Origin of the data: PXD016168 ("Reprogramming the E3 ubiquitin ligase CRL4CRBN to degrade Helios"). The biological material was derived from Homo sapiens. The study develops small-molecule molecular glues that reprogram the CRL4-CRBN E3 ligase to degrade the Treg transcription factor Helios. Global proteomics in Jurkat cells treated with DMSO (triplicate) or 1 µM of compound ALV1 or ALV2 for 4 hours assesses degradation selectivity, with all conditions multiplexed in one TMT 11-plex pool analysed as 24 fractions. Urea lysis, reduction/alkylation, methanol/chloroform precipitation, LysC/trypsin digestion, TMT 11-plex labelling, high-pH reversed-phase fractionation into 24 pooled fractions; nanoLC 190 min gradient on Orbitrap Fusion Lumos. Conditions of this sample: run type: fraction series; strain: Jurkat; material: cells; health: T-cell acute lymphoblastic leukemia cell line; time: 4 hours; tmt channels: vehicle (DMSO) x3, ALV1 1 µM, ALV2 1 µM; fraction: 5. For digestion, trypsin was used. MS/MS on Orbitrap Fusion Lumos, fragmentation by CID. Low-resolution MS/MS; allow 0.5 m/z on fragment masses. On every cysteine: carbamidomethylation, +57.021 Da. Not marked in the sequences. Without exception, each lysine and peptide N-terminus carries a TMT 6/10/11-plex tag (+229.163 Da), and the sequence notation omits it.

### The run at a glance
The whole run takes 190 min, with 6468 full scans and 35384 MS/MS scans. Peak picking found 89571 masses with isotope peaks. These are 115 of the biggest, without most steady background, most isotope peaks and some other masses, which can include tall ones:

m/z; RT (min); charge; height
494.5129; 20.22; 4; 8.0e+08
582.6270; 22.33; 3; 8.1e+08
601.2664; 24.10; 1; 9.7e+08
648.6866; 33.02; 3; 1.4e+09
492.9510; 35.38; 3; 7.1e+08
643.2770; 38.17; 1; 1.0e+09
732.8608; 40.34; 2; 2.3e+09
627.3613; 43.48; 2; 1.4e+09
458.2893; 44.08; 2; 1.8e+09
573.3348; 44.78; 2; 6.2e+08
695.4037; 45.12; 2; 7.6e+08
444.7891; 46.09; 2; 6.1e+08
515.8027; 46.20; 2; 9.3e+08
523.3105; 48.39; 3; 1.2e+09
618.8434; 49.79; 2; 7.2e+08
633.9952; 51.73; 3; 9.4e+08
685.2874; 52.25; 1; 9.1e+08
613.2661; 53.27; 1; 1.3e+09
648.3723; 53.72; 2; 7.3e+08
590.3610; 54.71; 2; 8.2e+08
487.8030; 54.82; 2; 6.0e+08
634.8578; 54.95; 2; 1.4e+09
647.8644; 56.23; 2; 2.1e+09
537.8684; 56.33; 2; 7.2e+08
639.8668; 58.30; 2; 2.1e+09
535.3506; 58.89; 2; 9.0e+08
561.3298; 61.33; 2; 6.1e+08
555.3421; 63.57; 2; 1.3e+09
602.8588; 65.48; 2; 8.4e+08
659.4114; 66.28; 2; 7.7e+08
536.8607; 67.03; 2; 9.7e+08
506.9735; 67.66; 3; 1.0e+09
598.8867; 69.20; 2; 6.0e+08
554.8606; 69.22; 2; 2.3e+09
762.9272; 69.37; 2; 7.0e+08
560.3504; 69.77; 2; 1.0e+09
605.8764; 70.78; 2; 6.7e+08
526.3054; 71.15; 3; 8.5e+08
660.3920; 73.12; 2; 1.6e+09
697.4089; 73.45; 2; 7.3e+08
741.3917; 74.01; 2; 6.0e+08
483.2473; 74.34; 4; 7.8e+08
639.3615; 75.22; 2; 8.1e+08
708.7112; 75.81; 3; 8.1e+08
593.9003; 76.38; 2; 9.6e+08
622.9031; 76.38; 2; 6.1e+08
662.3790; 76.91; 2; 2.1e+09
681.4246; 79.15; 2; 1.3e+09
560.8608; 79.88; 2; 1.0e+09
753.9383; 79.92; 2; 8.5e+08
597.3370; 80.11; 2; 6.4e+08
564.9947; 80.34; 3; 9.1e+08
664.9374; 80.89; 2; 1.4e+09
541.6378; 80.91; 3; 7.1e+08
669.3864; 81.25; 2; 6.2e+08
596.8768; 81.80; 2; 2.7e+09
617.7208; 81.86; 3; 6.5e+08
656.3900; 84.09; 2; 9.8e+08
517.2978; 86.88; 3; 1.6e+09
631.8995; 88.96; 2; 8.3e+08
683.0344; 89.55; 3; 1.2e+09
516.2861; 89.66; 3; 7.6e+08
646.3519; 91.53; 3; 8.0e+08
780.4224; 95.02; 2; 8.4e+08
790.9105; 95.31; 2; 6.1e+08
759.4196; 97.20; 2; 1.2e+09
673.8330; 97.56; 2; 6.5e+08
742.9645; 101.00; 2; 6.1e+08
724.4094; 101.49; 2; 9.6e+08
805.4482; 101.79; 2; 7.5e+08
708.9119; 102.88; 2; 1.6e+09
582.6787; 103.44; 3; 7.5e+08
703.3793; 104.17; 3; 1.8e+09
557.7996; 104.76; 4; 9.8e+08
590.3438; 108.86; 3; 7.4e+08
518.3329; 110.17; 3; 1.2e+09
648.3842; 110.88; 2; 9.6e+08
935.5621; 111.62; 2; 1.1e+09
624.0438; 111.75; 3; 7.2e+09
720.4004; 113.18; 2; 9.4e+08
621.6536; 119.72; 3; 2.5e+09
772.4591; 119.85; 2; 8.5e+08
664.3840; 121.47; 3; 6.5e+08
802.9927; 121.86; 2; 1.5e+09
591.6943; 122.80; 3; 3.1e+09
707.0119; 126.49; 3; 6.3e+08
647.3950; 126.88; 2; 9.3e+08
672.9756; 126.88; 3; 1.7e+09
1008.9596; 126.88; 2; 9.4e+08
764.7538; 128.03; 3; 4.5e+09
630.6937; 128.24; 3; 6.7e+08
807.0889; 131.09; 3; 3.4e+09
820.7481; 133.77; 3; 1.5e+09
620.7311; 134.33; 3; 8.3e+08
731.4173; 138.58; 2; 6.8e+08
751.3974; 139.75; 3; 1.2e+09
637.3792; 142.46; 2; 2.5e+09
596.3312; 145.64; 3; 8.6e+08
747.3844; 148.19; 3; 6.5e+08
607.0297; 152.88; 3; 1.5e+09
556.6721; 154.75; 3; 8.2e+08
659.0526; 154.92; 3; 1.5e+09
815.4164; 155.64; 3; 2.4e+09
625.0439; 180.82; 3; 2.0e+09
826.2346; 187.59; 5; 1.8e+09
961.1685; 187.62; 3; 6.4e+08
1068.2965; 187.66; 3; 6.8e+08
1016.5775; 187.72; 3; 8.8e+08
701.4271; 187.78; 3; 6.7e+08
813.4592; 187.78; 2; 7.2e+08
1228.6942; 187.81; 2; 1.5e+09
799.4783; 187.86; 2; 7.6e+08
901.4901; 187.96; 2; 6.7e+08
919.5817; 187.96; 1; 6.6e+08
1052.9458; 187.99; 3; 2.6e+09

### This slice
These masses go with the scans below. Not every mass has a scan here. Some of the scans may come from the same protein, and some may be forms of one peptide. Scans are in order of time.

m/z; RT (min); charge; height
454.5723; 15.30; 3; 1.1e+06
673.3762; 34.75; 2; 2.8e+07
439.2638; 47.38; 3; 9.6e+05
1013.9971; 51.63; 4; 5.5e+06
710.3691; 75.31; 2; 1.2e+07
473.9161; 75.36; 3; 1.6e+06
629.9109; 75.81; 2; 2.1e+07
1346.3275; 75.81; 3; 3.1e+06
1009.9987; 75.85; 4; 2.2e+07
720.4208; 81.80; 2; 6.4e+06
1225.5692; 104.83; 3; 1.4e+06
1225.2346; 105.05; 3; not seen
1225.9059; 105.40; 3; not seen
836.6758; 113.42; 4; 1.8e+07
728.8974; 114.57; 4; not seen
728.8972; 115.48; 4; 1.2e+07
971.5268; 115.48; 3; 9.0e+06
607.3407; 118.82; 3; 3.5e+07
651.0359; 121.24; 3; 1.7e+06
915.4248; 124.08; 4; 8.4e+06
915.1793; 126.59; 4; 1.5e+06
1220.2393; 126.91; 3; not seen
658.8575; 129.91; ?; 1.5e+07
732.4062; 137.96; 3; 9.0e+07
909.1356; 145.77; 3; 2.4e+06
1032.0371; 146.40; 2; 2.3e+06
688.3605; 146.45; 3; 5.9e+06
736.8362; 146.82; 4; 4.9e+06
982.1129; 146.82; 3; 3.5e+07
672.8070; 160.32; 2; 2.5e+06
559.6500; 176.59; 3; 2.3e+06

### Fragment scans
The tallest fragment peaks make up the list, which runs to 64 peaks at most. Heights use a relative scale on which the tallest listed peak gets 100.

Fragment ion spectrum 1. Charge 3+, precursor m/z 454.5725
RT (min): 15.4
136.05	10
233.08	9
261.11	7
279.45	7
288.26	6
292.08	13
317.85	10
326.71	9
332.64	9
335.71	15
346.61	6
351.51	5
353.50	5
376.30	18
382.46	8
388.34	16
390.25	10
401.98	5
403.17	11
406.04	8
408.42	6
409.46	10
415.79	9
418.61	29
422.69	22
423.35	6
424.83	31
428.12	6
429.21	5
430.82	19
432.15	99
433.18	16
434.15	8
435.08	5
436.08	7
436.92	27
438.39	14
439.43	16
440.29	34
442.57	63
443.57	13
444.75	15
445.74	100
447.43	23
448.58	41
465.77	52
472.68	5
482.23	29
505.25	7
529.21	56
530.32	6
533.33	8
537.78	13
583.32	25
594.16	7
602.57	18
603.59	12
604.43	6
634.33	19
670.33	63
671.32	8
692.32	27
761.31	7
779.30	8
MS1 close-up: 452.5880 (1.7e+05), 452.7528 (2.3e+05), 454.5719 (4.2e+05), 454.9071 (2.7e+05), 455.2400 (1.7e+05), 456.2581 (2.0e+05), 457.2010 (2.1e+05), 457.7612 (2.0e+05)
First choice: SDPYSTGHLR (0.99)
Ions assigned:
m/z 432.15: b2
m/z 670.33: y6
m/z 529.21: b3
m/z 465.77: y8 2+
m/z 448.58: parent-H2O 3+
m/z 482.23: y4
m/z 692.32: b4
m/z 583.32: y5
m/z 433.18: b2 isotope
m/z 335.71: y6 2+
m/z 537.78: b8 2+
m/z 292.08: y5 2+
m/z 136.05: immonium Y
m/z 390.25: b5 2+
m/z 671.32: y6 isotope
m/z 779.30: b5
m/z 761.31: b5-H2O
m/z 594.16: b9 2+
m/z 530.32: b3 isotope
m/z 288.26: y2

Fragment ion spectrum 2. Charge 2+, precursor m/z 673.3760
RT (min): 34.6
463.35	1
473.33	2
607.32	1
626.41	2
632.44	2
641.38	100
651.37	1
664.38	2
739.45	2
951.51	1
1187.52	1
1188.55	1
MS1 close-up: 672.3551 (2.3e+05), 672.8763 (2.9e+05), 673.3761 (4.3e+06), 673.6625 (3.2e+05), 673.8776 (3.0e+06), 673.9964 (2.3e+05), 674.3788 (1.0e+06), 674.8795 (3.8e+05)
First choice: TM(ox)EIYSK (0.90)
Ions assigned:
m/z 626.41: y3
m/z 664.38: parent-H2O 2+
m/z 607.32: b3
m/z 463.35: y2

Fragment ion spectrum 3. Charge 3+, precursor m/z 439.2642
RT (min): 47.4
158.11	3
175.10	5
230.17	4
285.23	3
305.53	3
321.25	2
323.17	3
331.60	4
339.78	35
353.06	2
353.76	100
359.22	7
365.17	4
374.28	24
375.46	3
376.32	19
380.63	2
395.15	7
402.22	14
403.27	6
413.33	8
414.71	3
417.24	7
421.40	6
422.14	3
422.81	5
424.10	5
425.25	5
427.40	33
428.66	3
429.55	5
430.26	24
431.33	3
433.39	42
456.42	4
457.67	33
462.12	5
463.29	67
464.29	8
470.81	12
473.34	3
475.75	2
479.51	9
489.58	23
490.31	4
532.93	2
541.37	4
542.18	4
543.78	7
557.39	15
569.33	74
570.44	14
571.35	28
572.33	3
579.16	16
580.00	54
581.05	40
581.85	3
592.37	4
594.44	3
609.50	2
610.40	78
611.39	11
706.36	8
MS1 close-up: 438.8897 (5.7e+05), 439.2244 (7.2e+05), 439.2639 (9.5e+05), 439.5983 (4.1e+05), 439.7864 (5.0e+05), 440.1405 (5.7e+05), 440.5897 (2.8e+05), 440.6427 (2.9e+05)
First choice: EPLHFSK (0.98)
Ions assigned:
m/z 353.76: b4 2+
m/z 610.40: y3
m/z 569.33: b3
m/z 463.29: y2
m/z 433.39: parent-H2O 3+
m/z 427.40: b5 2+
m/z 374.28: y4 2+
m/z 376.32: y1
m/z 570.44: b3 isotope
m/z 611.39: y3 isotope
m/z 479.51: y6 2+
m/z 706.36: b4
m/z 464.29: y2 isotope
m/z 541.37: a3
m/z 592.37: y3-H2O

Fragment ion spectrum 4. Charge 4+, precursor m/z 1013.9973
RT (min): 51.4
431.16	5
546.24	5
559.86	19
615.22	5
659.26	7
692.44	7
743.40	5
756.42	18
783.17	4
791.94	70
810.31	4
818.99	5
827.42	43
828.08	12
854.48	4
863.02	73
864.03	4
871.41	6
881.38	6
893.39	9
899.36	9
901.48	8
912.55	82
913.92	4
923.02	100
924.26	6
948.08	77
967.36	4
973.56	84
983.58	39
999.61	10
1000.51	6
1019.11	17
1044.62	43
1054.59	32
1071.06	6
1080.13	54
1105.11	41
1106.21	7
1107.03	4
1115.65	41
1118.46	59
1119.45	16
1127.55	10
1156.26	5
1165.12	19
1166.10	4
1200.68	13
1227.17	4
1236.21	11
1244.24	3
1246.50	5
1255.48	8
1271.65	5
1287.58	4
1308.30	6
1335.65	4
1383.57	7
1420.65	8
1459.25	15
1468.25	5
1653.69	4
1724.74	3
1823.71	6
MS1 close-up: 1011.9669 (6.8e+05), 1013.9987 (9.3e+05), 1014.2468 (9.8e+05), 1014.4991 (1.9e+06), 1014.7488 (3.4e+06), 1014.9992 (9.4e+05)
First choice: QEQQQQQQQQAAAVAAAATPQAQSSQPQSM(ox)LDQQR (0.99)
Ions assigned:
m/z 923.02: y16 2+
m/z 973.56: y17 2+
m/z 912.55: b14 2+
m/z 948.08: b15 2+
m/z 863.02: b13 2+
m/z 791.94: b11 2+
m/z 1118.46: y9
m/z 1080.13: y20 2+
m/z 827.42: b12 2+
m/z 1044.62: y19 2+
m/z 1115.65: y21 2+
m/z 1105.11: b19 2+
m/z 983.58: b16 2+
m/z 1054.59: b18 2+
m/z 1165.12: y22 2+
m/z 559.86: y9 2+
m/z 756.42: b10 2+
m/z 1019.11: b17 2+
m/z 1119.45: y9 isotope
m/z 1459.25: b26-H2O 2+
m/z 1200.68: y23 2+
m/z 1236.21: y24 2+
m/z 999.61: b6
m/z 1127.55: b7
m/z 893.39: y7
m/z 1420.65: y12
m/z 1255.48: b8
m/z 659.26: y5
m/z 1383.57: b9
m/z 871.41: b5
m/z 1071.06: y20-H2O 2+
m/z 1308.30: b23-H2O 2+
m/z 1000.51: b6 isotope
m/z 1823.71: b14
m/z 1246.50: y10
m/z 1271.65: y25 2+
m/z 431.16: y3
m/z 743.40: b4
m/z 546.24: y4
m/z 1468.25: b26 2+
m/z 615.22: b3
m/z 1653.69: b12
m/z 854.48: b5-NH3
m/z 810.31: y14 2+
m/z 1335.65: y26 2+
m/z 1227.17: y24-H2O 2+
m/z 1724.74: b13
m/z 1244.24: b22-H2O 2+

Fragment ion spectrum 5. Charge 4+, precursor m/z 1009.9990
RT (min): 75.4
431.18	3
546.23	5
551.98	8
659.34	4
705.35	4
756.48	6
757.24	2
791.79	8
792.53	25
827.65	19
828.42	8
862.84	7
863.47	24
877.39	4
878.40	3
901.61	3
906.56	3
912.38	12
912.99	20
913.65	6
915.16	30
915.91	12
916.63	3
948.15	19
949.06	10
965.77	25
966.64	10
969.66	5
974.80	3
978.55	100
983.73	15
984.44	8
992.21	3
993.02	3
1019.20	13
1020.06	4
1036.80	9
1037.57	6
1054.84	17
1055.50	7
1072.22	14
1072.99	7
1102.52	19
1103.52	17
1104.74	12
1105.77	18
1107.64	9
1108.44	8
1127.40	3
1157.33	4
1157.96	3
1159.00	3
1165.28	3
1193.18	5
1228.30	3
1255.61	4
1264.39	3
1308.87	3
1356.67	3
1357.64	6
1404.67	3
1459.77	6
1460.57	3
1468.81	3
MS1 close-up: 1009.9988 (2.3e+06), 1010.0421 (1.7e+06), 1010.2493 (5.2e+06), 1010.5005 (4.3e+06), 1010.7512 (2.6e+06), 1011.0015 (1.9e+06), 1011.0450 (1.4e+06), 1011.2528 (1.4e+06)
Relative to scan 4, the neutral mass is about 15.99 Da lighter. Shared peaks include that scan's b8, b12 2+, b15 2+, b16 2+, b17 2+, b18 2+, y3 and y4. Shifted by that mass, divided by the ion's charge: scan 4's y7 to 877.39, y9 to 1102.52, y9 2+ to 551.98, y12 to 1404.67, y16 2+ to 915.16.
First choice: QEQQQQQQQQAAAVAAAATPQAQSSQPQSMLDQQR (0.90)
Ions assigned:
m/z 915.16: y16 2+
m/z 965.77: y17 2+
m/z 827.65: b12 2+
m/z 948.15: b15 2+
m/z 1102.52: y9
m/z 1054.84: b18 2+
m/z 1103.52: y9 isotope
m/z 983.73: b16 2+
m/z 1072.22: y20 2+
m/z 1019.20: b17 2+
m/z 1036.80: y19 2+
m/z 1107.64: y21 2+
m/z 551.98: y9 2+
m/z 546.23: y4
m/z 1157.33: y22 2+
m/z 877.39: y7
m/z 1255.61: b8
m/z 431.18: y3
m/z 878.40: y7 isotope
m/z 1228.30: y24 2+
m/z 1404.67: y12
m/z 1127.40: b7

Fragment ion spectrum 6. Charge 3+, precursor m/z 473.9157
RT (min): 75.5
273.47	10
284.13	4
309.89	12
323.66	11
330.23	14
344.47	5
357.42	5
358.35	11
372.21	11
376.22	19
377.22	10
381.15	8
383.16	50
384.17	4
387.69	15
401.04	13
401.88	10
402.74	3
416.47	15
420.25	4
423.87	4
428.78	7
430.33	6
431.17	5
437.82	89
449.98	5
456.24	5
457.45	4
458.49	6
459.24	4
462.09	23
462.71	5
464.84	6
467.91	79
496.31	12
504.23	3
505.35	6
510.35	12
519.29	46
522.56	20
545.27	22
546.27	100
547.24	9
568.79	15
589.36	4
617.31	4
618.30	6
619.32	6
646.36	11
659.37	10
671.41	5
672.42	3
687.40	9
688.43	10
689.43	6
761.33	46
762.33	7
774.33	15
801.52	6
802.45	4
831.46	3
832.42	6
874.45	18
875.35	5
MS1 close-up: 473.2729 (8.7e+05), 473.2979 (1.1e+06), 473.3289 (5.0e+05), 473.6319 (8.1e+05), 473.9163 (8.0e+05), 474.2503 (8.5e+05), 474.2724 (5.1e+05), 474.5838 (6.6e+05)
First choice: DSLTDLYVQH (0.95)
Ions assigned:
m/z 546.27: y4
m/z 437.82: b6 2+
m/z 467.91: parent-H2O 3+
m/z 383.16: y3
m/z 519.29: b7 2+
m/z 761.33: b5
m/z 545.27: b3
m/z 874.45: b6
m/z 568.79: b8 2+
m/z 774.33: y6
m/z 387.69: y6 2+
m/z 330.23: y5 2+
m/z 510.35: b7-H2O 2+
m/z 372.21: b5-H2O 2+
m/z 646.36: b4
m/z 659.37: y5
m/z 547.24: y4 isotope
m/z 381.15: b5 2+
m/z 762.33: b5 isotope
m/z 384.17: y3 isotope
m/z 284.13: y2

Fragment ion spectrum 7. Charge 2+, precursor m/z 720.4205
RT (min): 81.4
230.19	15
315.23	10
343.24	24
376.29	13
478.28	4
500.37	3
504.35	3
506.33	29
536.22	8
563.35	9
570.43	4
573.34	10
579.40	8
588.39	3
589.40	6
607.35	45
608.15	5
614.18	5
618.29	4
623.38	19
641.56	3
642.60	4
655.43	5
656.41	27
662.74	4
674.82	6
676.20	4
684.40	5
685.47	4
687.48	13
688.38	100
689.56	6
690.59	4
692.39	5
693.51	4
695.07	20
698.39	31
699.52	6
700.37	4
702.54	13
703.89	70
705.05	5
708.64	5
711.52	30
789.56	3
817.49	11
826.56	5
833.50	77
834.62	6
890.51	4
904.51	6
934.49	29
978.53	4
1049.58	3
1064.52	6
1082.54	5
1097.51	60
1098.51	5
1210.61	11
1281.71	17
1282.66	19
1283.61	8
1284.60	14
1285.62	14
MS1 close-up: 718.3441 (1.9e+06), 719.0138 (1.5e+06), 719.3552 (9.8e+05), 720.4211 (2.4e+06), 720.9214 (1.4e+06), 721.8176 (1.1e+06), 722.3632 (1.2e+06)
First choice: IYTPISCK (0.99)
Ions assigned:
m/z 833.50: y5
m/z 1097.51: y7
m/z 607.35: b3
m/z 711.52: parent-H2O 2+
m/z 506.33: b2
m/z 934.49: y6
m/z 343.24: b1
m/z 623.38: y3
m/z 376.29: y1
m/z 817.49: b5
m/z 315.23: a1
m/z 536.22: y2
m/z 579.40: a3
m/z 834.62: y5 isotope
m/z 1064.52: b7
m/z 589.40: b3-H2O
m/z 904.51: b6
m/z 608.15: b3 isotope
m/z 1098.51: y7 isotope
m/z 478.28: a2
m/z 789.56: a5

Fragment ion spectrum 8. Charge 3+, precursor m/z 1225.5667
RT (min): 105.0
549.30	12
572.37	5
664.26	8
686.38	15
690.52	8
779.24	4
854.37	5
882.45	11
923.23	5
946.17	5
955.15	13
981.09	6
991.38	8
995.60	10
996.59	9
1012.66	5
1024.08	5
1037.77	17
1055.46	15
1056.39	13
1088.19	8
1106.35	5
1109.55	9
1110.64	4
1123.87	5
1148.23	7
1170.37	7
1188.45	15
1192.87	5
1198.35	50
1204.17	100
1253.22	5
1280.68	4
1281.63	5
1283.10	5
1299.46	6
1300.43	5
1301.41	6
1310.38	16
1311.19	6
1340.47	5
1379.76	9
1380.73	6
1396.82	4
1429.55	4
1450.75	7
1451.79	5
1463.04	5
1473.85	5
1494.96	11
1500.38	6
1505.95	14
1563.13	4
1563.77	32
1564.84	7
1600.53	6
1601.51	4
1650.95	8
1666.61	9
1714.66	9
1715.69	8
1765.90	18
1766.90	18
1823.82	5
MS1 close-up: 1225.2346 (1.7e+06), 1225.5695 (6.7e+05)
First choice: ITQNPVIN(deam)GNVALSDGHNTAEEDM(ox)EDDTSWR (0.80); alternatively ITQNPVINGNVALSDGHN(deam)TAEEDM(ox)EDDTSWR (0.05)
These differ only in where the modification sits.
Ions assigned for the leading candidate:
m/z 1563.77: b27 2+
m/z 1310.38: b23 2+
m/z 1055.46: y8
m/z 1188.45: b21 2+ or y21-H2O 2+
m/z 686.38: b4
m/z 1505.95: b26 2+
m/z 955.15: y16 2+
m/z 549.30: y4
m/z 1494.96: y27 2+
m/z 882.45: b6
m/z 995.60: b7
m/z 1714.66: y14
m/z 1666.61: y30 2+
m/z 991.38: y27-H2O 3+ or y27-NH3 3+
m/z 664.26: y5
m/z 1715.69: y14 isotope
m/z 1148.23: y20 2+
m/z 1170.37: y9
m/z 981.09: b17 2+
m/z 1299.46: y10
m/z 1600.53: y13
m/z 572.37: b3
m/z 1283.10: y23 2+
m/z 1823.82: b16
m/z 1281.63: b10
m/z 1253.22: b22 2+
m/z 1300.43: y10 isotope
m/z 1012.66: y17 2+
m/z 1340.47: y24 2+
m/z 779.24: y6
m/z 1110.64: b8
m/z 1601.51: y13 isotope

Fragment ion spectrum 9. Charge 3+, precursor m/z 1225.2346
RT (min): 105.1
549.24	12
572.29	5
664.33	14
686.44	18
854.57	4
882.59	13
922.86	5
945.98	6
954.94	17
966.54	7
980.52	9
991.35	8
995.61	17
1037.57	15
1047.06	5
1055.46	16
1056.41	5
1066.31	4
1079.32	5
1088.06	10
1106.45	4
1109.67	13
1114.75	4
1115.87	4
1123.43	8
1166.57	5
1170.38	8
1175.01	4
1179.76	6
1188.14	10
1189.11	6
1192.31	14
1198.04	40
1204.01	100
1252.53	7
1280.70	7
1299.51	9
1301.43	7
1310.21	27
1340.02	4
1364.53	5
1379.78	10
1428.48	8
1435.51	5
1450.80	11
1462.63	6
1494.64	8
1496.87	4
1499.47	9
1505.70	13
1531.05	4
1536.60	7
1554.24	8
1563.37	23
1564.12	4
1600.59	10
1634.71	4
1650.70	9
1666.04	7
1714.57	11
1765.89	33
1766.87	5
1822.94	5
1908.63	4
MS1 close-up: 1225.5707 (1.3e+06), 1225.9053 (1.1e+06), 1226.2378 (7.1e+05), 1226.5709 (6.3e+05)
First choice: ITQNPVINGNVALSDGHNTAEEDM(ox)EDDTSWR (0.99)
Ions assigned:
m/z 1765.89: b15
m/z 1310.21: b23 2+
m/z 1563.37: b27 2+
m/z 686.44: b4
m/z 954.94: y16 2+
m/z 995.61: b7
m/z 1055.46: y8
m/z 1037.57: b18 2+
m/z 664.33: y5
m/z 882.59: b6
m/z 1109.67: b8
m/z 1505.70: b26 2+
m/z 549.24: y4
m/z 1450.80: b12
m/z 1714.57: y14
m/z 1188.14: b21 2+
m/z 1088.06: b19 2+
m/z 1600.59: y13
m/z 1379.78: b11
m/z 980.52: b17 2+
m/z 1499.47: y12
m/z 1299.51: y10
m/z 1170.38: y9
m/z 1494.64: y27 2+
m/z 1428.48: y11
m/z 1554.24: b27-H2O 2+
m/z 1252.53: b22 2+
m/z 1280.70: b10
m/z 945.98: y16-H2O 2+
m/z 1822.94: b16
m/z 1056.41: y8 isotope
m/z 1166.57: b9
m/z 1766.87: b15 isotope
m/z 572.29: b3
m/z 1047.06: y18-H2O 2+
m/z 1496.87: b26-H2O 2+
m/z 1908.63: y16
m/z 1340.02: y24 2+
m/z 1114.75: b20-H2O 2+
m/z 854.57: a6

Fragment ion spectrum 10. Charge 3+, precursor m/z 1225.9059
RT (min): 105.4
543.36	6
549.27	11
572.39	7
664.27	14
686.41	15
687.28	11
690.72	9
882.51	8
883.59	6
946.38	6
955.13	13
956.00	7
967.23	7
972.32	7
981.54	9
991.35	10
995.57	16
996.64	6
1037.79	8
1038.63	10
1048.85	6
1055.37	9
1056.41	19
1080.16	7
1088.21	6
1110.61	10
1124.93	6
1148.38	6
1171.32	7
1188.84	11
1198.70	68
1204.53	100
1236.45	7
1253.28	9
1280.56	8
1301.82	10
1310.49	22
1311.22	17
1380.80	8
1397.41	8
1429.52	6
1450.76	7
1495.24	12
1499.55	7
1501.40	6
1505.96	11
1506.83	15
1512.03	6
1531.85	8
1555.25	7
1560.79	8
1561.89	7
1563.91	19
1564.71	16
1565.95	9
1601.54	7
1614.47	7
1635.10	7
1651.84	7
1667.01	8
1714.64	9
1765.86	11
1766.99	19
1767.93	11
First choice: ITQNPVIN(deam)GNVALSDGHNTAEEDM(ox)EDDTSWR at M+1 (0.55); alternatively ITQNPVINGNVALSDGHNTAEEDM(ox)EDDTSWR at M+2 (0.25)
The extra dalton could be deamidation or an isotope peak.
Ions assigned for the leading candidate:
m/z 1310.49: b23 2+
m/z 1766.99: b15
m/z 1563.91: b27 2+
m/z 995.57: b7
m/z 686.41: b4
m/z 664.27: y5
m/z 955.13: y16 2+
m/z 1495.24: y27 2+
m/z 549.27: y4
m/z 1767.93: b15 isotope
m/z 1188.84: b21 2+
m/z 1110.61: b8
m/z 1301.82: b23-H2O 2+
m/z 1055.37: y8
m/z 1714.64: y14
m/z 1253.28: b22 2+
m/z 1380.80: b11
m/z 882.51: b6
m/z 1397.41: y25 2+
m/z 1499.55: y12
m/z 1651.84: b14
m/z 1614.47: b28 2+
m/z 572.39: b3
m/z 996.64: b7 isotope

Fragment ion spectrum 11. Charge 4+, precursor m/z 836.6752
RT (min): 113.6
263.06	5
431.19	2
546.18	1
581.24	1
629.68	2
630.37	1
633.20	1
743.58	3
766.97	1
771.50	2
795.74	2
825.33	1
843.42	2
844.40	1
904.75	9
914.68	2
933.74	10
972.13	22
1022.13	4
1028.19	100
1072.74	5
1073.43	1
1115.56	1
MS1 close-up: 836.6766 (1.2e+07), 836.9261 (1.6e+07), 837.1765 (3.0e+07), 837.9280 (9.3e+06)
First choice: VVGDRENGSDNLPSSAGSGDKPLSDPAPF (0.90)
Ions assigned:
m/z 1028.19: b27 3+
m/z 972.13: b25 3+
m/z 933.74: b24 3+ or b17-H2O 2+
m/z 904.75: b23 3+
m/z 263.06: y2
m/z 1072.74: b20 2+
m/z 743.58: b12 2+
m/z 431.19: y4
m/z 546.18: y5
m/z 633.20: y6

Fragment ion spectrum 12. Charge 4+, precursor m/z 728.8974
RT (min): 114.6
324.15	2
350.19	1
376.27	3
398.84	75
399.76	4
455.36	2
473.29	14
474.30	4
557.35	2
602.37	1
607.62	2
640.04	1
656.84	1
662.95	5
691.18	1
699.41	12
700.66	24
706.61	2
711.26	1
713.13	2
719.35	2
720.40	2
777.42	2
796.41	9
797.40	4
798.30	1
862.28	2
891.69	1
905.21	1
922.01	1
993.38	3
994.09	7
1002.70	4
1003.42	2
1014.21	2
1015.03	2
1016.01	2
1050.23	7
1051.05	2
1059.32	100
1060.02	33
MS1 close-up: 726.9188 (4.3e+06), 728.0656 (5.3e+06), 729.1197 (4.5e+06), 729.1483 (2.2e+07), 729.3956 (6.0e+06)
First choice: ADTTTPTTIDPIHEPPSLPPEPK (0.90)
Ions assigned:
m/z 1059.32: b18 2+
m/z 398.84: y5 2+
m/z 473.29: y2
m/z 699.41: y4
m/z 796.41: y5
m/z 1050.23: b18-H2O 2+
m/z 1002.70: b17 2+
m/z 474.30: y2 isotope
m/z 376.27: y1

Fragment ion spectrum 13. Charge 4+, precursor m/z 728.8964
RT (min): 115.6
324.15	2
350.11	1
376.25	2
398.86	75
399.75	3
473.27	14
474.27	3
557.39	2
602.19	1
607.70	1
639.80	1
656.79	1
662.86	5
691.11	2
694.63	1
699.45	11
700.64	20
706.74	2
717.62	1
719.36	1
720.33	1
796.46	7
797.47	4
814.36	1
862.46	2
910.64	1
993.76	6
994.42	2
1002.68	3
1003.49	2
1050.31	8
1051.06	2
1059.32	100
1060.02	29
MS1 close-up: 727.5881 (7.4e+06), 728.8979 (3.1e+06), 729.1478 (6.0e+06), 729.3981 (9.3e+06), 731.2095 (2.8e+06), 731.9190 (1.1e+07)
Same precursor as scan 12. Shared peaks include scan 12's b17 2+, b18 2+, y1, y2, y4, y5 and y5 2+.
First choice: ADTTTPTTIDPIHEPPSLPPEPK (0.90)
Ions assigned:
m/z 1059.32: b18 2+
m/z 398.86: y5 2+
m/z 473.27: y2
m/z 699.45: y4
m/z 1050.31: b18-H2O 2+
m/z 796.46: y5
m/z 993.76: b17-H2O 2+
m/z 1002.68: b17 2+
m/z 474.27: y2 isotope
m/z 376.25: y1

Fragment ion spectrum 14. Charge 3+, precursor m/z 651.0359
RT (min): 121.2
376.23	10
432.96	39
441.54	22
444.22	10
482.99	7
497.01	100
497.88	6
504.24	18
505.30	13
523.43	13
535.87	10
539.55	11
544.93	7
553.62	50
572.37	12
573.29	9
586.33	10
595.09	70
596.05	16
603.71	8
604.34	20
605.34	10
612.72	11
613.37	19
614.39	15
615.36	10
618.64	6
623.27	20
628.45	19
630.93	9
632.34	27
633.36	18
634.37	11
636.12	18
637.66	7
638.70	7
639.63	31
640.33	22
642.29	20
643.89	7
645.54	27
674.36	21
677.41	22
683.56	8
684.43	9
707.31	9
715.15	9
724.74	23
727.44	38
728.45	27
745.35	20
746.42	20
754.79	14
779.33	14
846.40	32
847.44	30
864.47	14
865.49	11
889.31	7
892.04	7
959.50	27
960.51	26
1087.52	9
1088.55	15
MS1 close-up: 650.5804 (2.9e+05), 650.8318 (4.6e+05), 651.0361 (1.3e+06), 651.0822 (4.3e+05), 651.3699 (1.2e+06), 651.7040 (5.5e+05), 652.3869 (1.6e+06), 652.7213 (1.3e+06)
First choice: VDGLLHQLTLQSNQR (0.99)
Ions assigned:
m/z 497.01: b7 2+
m/z 595.09: b9-H2O 2+
m/z 553.62: b8 2+
m/z 432.96: b6 2+
m/z 727.44: b5
m/z 846.40: y7
m/z 959.50: y8
m/z 632.34: y5
m/z 745.35: y6
m/z 504.24: y4
m/z 864.47: b6
m/z 612.72: y10 2+
m/z 444.22: b2
m/z 586.33: a4
m/z 1087.52: y9
m/z 889.31: b14 2+

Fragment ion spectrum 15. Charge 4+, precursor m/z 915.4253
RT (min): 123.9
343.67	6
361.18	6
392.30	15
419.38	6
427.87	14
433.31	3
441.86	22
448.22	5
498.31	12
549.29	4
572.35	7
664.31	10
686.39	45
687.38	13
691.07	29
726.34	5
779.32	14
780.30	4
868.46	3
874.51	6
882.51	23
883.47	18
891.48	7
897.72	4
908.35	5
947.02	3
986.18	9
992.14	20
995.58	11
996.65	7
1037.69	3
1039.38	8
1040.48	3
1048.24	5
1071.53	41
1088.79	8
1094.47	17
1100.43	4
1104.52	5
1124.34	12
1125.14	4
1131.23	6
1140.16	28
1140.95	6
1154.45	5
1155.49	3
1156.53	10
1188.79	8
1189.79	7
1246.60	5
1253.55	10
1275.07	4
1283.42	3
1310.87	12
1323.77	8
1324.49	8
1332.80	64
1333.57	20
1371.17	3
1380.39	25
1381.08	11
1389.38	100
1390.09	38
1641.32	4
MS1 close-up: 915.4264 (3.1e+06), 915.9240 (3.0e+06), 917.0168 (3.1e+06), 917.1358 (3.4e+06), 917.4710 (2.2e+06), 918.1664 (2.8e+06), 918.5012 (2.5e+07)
Relative to scan 9, this peptide measures about 15.01 Da lighter. The peaks in common include that scan's b3, b4, b6, b7, y4 and y5. Shifted by that mass, divided by the ion's charge: that scan's y16 2+ to 947.02, y24 2+ to 1332.80.
First choice: ITQNPVIN(deam)GNVALSDGHNTAEEDMEDDTSWR (0.90)
Ions assigned:
m/z 1389.38: y25 2+
m/z 1332.80: y24 2+
m/z 686.39: b4
m/z 691.07: b11 2+
m/z 1140.16: y20 2+
m/z 882.51: b6
m/z 441.86: b6 2+
m/z 992.14: y27 3+
m/z 392.30: b5 2+
m/z 779.32: y6
m/z 687.38: b4 isotope
m/z 498.31: b7 2+
m/z 1124.34: b20 2+
m/z 1310.87: b23 2+
m/z 995.58: b7
m/z 664.31: y5
m/z 1088.79: b19 2+
m/z 1323.77: y24-H2O 2+
m/z 1188.79: b21 2+
m/z 1039.38: y8
m/z 572.35: b3
m/z 996.65: b7 isotope
m/z 361.18: y2
m/z 448.22: y3
m/z 1246.60: y22 2+
m/z 1154.45: y9
m/z 908.35: y7
m/z 1104.52: y19 2+
m/z 780.30: y6 isotope
m/z 1275.07: y23 2+
m/z 549.29: y4
m/z 947.02: y16 2+
m/z 1155.49: y9 isotope
m/z 1040.48: y8 isotope
m/z 1283.42: y10

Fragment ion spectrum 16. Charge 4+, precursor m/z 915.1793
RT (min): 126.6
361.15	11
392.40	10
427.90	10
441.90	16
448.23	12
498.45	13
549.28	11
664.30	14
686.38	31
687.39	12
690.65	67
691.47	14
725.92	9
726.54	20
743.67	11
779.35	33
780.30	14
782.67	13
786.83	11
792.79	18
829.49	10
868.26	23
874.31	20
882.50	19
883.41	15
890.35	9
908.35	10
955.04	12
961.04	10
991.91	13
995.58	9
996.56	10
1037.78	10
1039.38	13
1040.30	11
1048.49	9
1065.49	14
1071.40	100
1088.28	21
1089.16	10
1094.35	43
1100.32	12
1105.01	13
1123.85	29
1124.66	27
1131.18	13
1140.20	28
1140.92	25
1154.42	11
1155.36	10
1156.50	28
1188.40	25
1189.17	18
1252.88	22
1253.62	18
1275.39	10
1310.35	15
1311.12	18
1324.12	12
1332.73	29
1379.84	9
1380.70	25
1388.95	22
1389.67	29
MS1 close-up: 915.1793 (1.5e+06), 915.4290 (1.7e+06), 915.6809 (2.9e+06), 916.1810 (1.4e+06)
Relative to scan 15, the neutral mass is about 0.98 Da lighter. The peaks in common include scan 15's y5, y6, y7, y8, y9, y20 2+, y23 2+ and y25 2+.
First choice: ITQNPVINGNVALSDGHNTAEEDMEDDTSWR (0.99)
Ions assigned:
m/z 690.65: b11 2+
m/z 779.35: y6
m/z 686.38: b4
m/z 1123.85: b20 2+
m/z 1140.20: y20 2+
m/z 1188.40: b21 2+
m/z 1388.95: y25 2+
m/z 1252.88: b22 2+
m/z 1088.28: b19 2+
m/z 882.50: b6
m/z 1310.35: b23 2+
m/z 664.30: y5
m/z 780.30: y6 isotope
m/z 1039.38: y8
m/z 448.23: y3
m/z 687.39: b4 isotope
m/z 361.15: y2
m/z 1154.42: y9
m/z 549.28: y4
m/z 1275.39: y23 2+
m/z 908.35: y7
m/z 1037.78: b18 2+
m/z 1155.36: y9 isotope
m/z 995.58: b7
m/z 1379.84: b11
m/z 890.35: y7-H2O

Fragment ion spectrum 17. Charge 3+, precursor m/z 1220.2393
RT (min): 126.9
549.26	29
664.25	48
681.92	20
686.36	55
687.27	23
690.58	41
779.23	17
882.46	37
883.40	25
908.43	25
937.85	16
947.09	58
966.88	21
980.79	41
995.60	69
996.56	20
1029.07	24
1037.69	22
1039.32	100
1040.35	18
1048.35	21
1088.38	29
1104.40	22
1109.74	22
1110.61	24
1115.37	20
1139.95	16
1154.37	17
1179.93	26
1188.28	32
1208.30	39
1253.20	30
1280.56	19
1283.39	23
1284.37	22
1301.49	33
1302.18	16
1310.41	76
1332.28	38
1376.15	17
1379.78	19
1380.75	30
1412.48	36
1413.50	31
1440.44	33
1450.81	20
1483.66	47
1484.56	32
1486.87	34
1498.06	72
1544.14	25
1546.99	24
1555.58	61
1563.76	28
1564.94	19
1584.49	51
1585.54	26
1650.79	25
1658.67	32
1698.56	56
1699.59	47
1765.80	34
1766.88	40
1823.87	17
First choice: ITQNPVINGNVALSDGHNTAEEDMEDDTSWR at M+1 (0.90); alternatively ITQNPVIN(deam)GNVALSDGHNTAEEDMEDDTSWR (0.05)
The extra dalton could be deamidation or an isotope peak.
Ions assigned for the leading candidate:
m/z 1039.32: y8
m/z 1310.41: b23 2+
m/z 1498.06: b26 2+
m/z 995.60: b7
m/z 1555.58: b27 2+
m/z 947.09: y16 2+
m/z 1698.56: y14
m/z 686.36: b4
m/z 1584.49: y13
m/z 664.25: y5
m/z 1699.59: y14 isotope
m/z 1483.66: y12
m/z 980.79: b17 2+
m/z 1766.88: b15 isotope
m/z 1332.28: y24 2+
m/z 882.46: b6
m/z 1412.48: y11
m/z 1486.87: y27 2+
m/z 1765.80: b15
m/z 1440.44: b25 2+
m/z 1188.28: b21 2+
m/z 1658.67: y30 2+
m/z 1484.56: y12 isotope
m/z 1413.50: y11 isotope
m/z 1088.38: b19 2+
m/z 549.26: y4
m/z 1563.76: b13
m/z 1585.54: y13 isotope
m/z 1544.14: y28 2+
m/z 908.43: y7
m/z 1650.79: b14
m/z 687.27: b4 isotope
m/z 1283.39: y10
m/z 1109.74: b8
m/z 1104.40: y19 2+
m/z 1037.69: b18 2+
m/z 1284.37: y10 isotope
m/z 1048.35: y18 2+
m/z 996.56: b7 isotope
m/z 1450.81: b12
m/z 1564.94: b13 isotope
m/z 1280.56: b10
m/z 1379.78: b11 or y25-H2O 2+
m/z 1040.35: y8 isotope
m/z 779.23: y6
m/z 1154.37: y9
m/z 1376.15: b24 2+
m/z 937.85: y16-H2O 2+
m/z 1139.95: y20 2+

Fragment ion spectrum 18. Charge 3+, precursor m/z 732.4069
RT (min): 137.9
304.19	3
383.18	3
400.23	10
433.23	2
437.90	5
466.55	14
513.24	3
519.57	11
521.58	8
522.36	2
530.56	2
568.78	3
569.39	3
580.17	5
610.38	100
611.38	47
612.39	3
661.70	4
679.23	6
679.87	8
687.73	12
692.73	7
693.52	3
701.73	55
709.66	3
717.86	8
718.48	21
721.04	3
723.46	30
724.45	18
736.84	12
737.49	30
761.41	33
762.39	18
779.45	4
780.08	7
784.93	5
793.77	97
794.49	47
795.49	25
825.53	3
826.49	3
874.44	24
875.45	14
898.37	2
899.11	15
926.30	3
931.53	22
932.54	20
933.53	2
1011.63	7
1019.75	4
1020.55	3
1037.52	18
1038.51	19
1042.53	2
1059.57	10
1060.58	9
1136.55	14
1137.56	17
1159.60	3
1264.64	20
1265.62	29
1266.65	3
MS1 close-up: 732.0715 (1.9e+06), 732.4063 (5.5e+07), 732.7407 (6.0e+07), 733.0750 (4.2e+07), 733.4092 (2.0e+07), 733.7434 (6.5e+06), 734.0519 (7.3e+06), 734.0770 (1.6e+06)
Compared with scan 6, the neutral mass is about 775.47 Da heavier. Recurring here: scan 6's b5, b6 and b8 2+. Moved by the same mass, divided by the ion's charge: that scan's y2 to 1059.57 (y9 here), y5 2+ to 717.86 (y12 2+ here).
First choice: DSLTDLYVQHAIPLPQR (0.99)
Ions assigned:
m/z 610.38: y5
m/z 793.77: b12 2+
m/z 701.73: b10 2+
m/z 794.49: y7
m/z 611.38: y5 isotope
m/z 761.41: b5
m/z 723.46: y6
m/z 795.49: y7 isotope
m/z 874.44: b6
m/z 931.53: y8
m/z 1264.64: b9
m/z 1037.52: b7
m/z 724.45: y6 isotope
m/z 762.39: b5 isotope
m/z 1136.55: b8
m/z 875.45: b6 isotope
m/z 466.55: y8 2+
m/z 736.84: b11 2+
m/z 400.23: y3
m/z 1059.57: y9
m/z 717.86: y12 2+
m/z 513.24: y4
m/z 383.18: y3-NH3
m/z 568.78: b8 2+
m/z 1042.53: y9-NH3

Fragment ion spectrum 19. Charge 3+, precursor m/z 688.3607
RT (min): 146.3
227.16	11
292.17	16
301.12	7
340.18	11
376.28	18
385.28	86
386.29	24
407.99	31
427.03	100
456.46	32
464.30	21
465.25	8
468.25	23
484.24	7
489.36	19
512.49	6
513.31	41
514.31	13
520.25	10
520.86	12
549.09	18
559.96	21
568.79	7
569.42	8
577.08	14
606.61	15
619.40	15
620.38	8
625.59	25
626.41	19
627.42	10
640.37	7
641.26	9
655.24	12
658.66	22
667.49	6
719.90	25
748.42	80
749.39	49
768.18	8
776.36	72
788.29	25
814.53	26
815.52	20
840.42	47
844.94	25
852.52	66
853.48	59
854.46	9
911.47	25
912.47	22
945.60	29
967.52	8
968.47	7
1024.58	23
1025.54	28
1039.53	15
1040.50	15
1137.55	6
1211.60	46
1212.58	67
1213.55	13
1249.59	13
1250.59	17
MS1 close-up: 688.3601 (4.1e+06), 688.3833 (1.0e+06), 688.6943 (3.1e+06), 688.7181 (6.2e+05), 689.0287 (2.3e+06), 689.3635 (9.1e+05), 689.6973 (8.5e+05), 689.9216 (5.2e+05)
First choice: FEIEYQGDPELQPIR (0.99)
Ions assigned:
m/z 427.03: y7 2+
m/z 385.28: y3
m/z 748.42: b4
m/z 776.36: b11 2+
m/z 852.52: y7
m/z 749.39: b4 isotope
m/z 1211.60: b8
m/z 513.31: y4
m/z 456.46: b5 2+
m/z 911.47: b5
m/z 386.29: y3 isotope
m/z 1024.58: y9
m/z 658.66: y11 2+
m/z 626.41: y5
m/z 549.09: b7 2+
m/z 606.61: b8 2+
m/z 619.40: b3
m/z 1039.53: b6
m/z 577.08: y10 2+
m/z 514.31: y4 isotope
m/z 627.42: y5 isotope
m/z 620.38: b3 isotope
m/z 967.52: y8
m/z 484.24: y8 2+

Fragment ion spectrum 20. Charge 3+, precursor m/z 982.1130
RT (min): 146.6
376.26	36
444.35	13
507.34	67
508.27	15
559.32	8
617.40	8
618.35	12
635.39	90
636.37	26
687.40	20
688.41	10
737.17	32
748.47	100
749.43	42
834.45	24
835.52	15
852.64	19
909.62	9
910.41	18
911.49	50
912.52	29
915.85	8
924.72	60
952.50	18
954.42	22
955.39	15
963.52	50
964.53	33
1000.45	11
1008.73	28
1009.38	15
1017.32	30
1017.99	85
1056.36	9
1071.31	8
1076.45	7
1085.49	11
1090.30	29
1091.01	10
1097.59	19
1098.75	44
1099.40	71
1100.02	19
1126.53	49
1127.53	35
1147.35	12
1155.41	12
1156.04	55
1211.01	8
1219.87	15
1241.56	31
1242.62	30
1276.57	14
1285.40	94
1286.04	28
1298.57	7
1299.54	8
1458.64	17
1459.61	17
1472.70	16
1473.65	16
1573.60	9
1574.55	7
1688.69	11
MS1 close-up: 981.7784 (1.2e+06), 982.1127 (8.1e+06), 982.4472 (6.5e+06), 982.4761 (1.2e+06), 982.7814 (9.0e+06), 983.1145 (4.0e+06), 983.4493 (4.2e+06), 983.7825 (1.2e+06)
First choice: TIDQFEYDGCDNCDAYLQMK (0.99)
Ions assigned:
m/z 748.47: y4
m/z 1285.40: b19 2+
m/z 635.39: y3
m/z 1099.40: b16 2+
m/z 507.34: y2
m/z 924.72: b13 2+
m/z 963.52: b6
m/z 911.49: y5
m/z 1126.53: b7
m/z 749.43: y4 isotope
m/z 376.26: y1
m/z 1127.53: b7 isotope
m/z 964.53: b6 isotope
m/z 1241.56: b8
m/z 1242.62: b8 isotope
m/z 1017.32: b15 2+
m/z 912.52: y5 isotope
m/z 636.37: y3 isotope
m/z 834.45: b5
m/z 687.40: b4
m/z 1097.59: y7
m/z 852.64: y12 2+
m/z 1458.64: b10
m/z 1459.61: b10 isotope
m/z 1219.87: b18 2+
m/z 508.27: y2 isotope
m/z 835.52: b5 isotope
m/z 444.35: b2
m/z 1155.41: b17 2+
m/z 618.35: y3-NH3
m/z 688.41: b4 isotope
m/z 1056.36: y15 2+
m/z 1573.60: b11
m/z 617.40: y3-H2O
m/z 915.85: b13-H2O 2+ or b13-NH3 2+
m/z 1299.54: y19-NH3 2+
m/z 559.32: b3
m/z 1574.55: b11 isotope
m/z 1298.57: b9

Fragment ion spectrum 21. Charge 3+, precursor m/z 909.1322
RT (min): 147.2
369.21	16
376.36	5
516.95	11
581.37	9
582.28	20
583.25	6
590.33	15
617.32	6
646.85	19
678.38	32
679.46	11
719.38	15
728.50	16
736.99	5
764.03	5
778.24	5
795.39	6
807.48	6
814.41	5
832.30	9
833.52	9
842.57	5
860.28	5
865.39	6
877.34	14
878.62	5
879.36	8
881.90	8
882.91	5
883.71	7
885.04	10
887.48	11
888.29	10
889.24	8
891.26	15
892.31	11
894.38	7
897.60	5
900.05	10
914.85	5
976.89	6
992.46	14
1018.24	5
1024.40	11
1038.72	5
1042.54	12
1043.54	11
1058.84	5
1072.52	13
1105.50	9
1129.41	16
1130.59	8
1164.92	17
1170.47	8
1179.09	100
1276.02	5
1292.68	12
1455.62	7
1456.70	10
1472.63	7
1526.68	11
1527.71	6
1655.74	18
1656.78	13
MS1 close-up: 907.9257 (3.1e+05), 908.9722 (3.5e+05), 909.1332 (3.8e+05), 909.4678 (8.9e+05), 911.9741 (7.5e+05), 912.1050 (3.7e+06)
First choice: TFAEPGPISNNDFLCIHGGVPPR at M+1 (0.95)
Ions assigned:
m/z 678.38: b4
m/z 582.28: y6
m/z 369.21: y3
m/z 1129.41: b19 2+ or b9
m/z 719.38: y7
m/z 992.46: y9
m/z 1072.52: b17 2+
m/z 1042.54: b8
m/z 1024.40: y19 2+ or b8-H2O
m/z 832.30: y8 or b6
m/z 1105.50: y10
m/z 1455.62: b12-NH3
m/z 1472.63: b12
m/z 583.25: y6 isotope
m/z 736.99: b12 2+

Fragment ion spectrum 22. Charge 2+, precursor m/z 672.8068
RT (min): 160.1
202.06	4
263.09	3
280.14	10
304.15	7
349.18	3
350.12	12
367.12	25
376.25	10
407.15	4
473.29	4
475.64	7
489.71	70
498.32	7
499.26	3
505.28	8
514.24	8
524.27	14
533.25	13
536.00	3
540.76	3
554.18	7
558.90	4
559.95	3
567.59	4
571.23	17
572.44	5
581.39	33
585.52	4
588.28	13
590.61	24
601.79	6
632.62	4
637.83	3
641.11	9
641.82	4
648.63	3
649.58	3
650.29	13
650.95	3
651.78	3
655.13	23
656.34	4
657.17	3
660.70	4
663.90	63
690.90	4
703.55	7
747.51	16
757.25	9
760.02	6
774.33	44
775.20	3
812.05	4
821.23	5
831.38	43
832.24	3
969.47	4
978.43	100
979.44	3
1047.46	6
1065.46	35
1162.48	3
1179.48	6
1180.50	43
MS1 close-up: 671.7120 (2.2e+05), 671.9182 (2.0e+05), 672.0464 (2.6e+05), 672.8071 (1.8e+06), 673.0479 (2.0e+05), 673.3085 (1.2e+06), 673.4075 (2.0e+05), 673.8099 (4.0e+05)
First choice: ENDWGFSNF (0.99)
Ions assigned:
m/z 978.43: b6
m/z 663.90: parent-H2O 2+
m/z 774.33: b4
m/z 831.38: b5
m/z 1065.46: b7
m/z 367.12: y3
m/z 571.23: y5 or b3-NH3
m/z 588.28: b3
m/z 350.12: y3-NH3
m/z 280.14: y2
m/z 757.25: y6
m/z 514.24: y4
m/z 554.18: y5-NH3
m/z 1179.48: b8
m/z 1047.46: b7-H2O
m/z 473.29: b2
m/z 979.44: b6 isotope
m/z 263.09: y2-NH3
m/z 832.24: b5 isotope
m/z 1162.48: b8-NH3
m/z 775.20: b4 isotope
m/z 349.18: y3-H2O

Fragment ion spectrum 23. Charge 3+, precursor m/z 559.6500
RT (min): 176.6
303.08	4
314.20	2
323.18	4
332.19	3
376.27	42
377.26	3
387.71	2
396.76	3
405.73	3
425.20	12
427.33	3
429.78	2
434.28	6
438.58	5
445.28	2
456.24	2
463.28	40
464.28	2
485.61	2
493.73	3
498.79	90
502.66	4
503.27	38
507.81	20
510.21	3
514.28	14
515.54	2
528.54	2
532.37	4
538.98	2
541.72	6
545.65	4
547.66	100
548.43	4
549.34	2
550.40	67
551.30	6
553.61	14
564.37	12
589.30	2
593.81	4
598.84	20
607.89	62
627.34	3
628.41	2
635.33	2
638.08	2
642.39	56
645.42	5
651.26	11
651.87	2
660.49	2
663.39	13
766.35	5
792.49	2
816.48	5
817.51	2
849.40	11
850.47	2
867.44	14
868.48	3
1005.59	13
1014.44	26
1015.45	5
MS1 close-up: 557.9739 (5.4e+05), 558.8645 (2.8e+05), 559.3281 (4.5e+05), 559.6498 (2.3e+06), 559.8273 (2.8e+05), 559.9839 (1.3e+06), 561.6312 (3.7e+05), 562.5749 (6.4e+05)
First choice: EIYMTFLSSK (0.99)
Ions assigned:
m/z 498.79: b6-H2O 2+
m/z 550.40: y3
m/z 607.89: b8 2+
m/z 642.39: b9-H2O 2+
m/z 376.27: y1
m/z 463.28: y2
m/z 1014.44: b6
m/z 507.81: b6 2+
m/z 598.84: b8-H2O 2+
m/z 867.44: b5
m/z 553.61: parent-H2O 3+
m/z 663.39: y4
m/z 564.37: b7 2+
m/z 425.20: b5-H2O 2+
m/z 849.40: b5-H2O
m/z 551.30: y3 isotope
m/z 434.28: b5 2+
m/z 1015.45: b6 isotope
m/z 766.35: b4
m/z 645.42: y4-H2O
m/z 532.37: y3-H2O
m/z 377.26: y1 isotope
m/z 405.73: y5 2+
m/z 332.19: y4 2+
m/z 868.48: b5 isotope
m/z 464.28: y2 isotope
m/z 635.33: b3
m/z 445.28: y2-H2O
m/z 850.47: b5-H2O isotope

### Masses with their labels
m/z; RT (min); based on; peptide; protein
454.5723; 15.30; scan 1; SDPYSTGHLR; BRD4
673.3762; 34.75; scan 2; TM(ox)EIYSK; RFC2
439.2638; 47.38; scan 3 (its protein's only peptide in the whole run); EPLHFSK; BRCA2 (rests on one peptide)
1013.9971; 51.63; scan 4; QEQQQQQQQQAAAVAAAATPQAQSSQPQSM(ox)LDQQR; BRD4
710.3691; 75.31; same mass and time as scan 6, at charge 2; DSLTDLYVQH; C2orf49
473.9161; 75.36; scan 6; DSLTDLYVQH; C2orf49
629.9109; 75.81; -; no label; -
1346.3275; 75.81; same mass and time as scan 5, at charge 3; QEQQQQQQQQAAAVAAAATPQAQSSQPQSMLDQQR; BRD4
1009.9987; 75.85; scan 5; QEQQQQQQQQAAAVAAAATPQAQSSQPQSMLDQQR; BRD4
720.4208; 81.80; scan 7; IYTPISCK; USP7
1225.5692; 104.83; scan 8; ITQNPVIN(deam)GNVALSDGHNTAEEDM(ox)EDDTSWR (site uncertain); USP7
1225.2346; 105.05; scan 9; ITQNPVINGNVALSDGHNTAEEDM(ox)EDDTSWR; USP7
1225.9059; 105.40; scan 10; ITQNPVIN(deam)GNVALSDGHNTAEEDM(ox)EDDTSWR at M+1 (uncertain); USP7
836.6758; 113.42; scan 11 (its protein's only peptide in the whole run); VVGDRENGSDNLPSSAGSGDKPLSDPAPF; TPD52L2 (rests on one peptide)
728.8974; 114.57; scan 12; ADTTTPTTIDPIHEPPSLPPEPK; BRD4
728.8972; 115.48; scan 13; ADTTTPTTIDPIHEPPSLPPEPK; BRD4
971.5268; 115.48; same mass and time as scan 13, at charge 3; ADTTTPTTIDPIHEPPSLPPEPK; BRD4
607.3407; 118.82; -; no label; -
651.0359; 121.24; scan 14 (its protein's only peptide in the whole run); VDGLLHQLTLQSNQR; PLEKHG4 (rests on one peptide)
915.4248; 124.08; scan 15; ITQNPVIN(deam)GNVALSDGHNTAEEDMEDDTSWR; USP7
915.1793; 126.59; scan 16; ITQNPVINGNVALSDGHNTAEEDMEDDTSWR; USP7
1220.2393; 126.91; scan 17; ITQNPVINGNVALSDGHNTAEEDMEDDTSWR at M+1; USP7
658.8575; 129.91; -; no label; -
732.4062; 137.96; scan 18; DSLTDLYVQHAIPLPQR; C2orf49
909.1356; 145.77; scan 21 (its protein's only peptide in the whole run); TFAEPGPISNNDFLCIHGGVPPR at M+1; USP33 (rests on one peptide)
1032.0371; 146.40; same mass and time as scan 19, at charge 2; FEIEYQGDPELQPIR; SMPD4
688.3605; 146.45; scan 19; FEIEYQGDPELQPIR; SMPD4
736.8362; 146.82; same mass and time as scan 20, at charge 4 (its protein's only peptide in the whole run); TIDQFEYDGCDNCDAYLQMK; SUPT4H1 (rests on one peptide)
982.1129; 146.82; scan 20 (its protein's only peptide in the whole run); TIDQFEYDGCDNCDAYLQMK; SUPT4H1 (rests on one peptide)
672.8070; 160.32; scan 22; ENDWGFSNF; USP7
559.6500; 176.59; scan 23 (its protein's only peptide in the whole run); EIYMTFLSSK; RGS10 (rests on one peptide)

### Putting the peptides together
- Scans 1, 4, 5, 12 and 13: 3 peptides of Bromodomain-containing protein 4 (BRD4, O60885). These scans cover residues 292-314, 1051-1060 and 1291-1325 of its 1362 residues.
- Scans 6 and 18: 2 peptides of Ashwin (C2orf49, Q9BVC5). These scans cover residues 47-63 of its 232 residues.
- Scans 7, 8, 9, 10, 15, 16, 17 and 22: 3 peptides of Ubiquitin carboxyl-terminal hydrolase 7 (USP7, Q93009). These scans cover residues 36-66, 162-170 and 705-712 of its 1102 residues.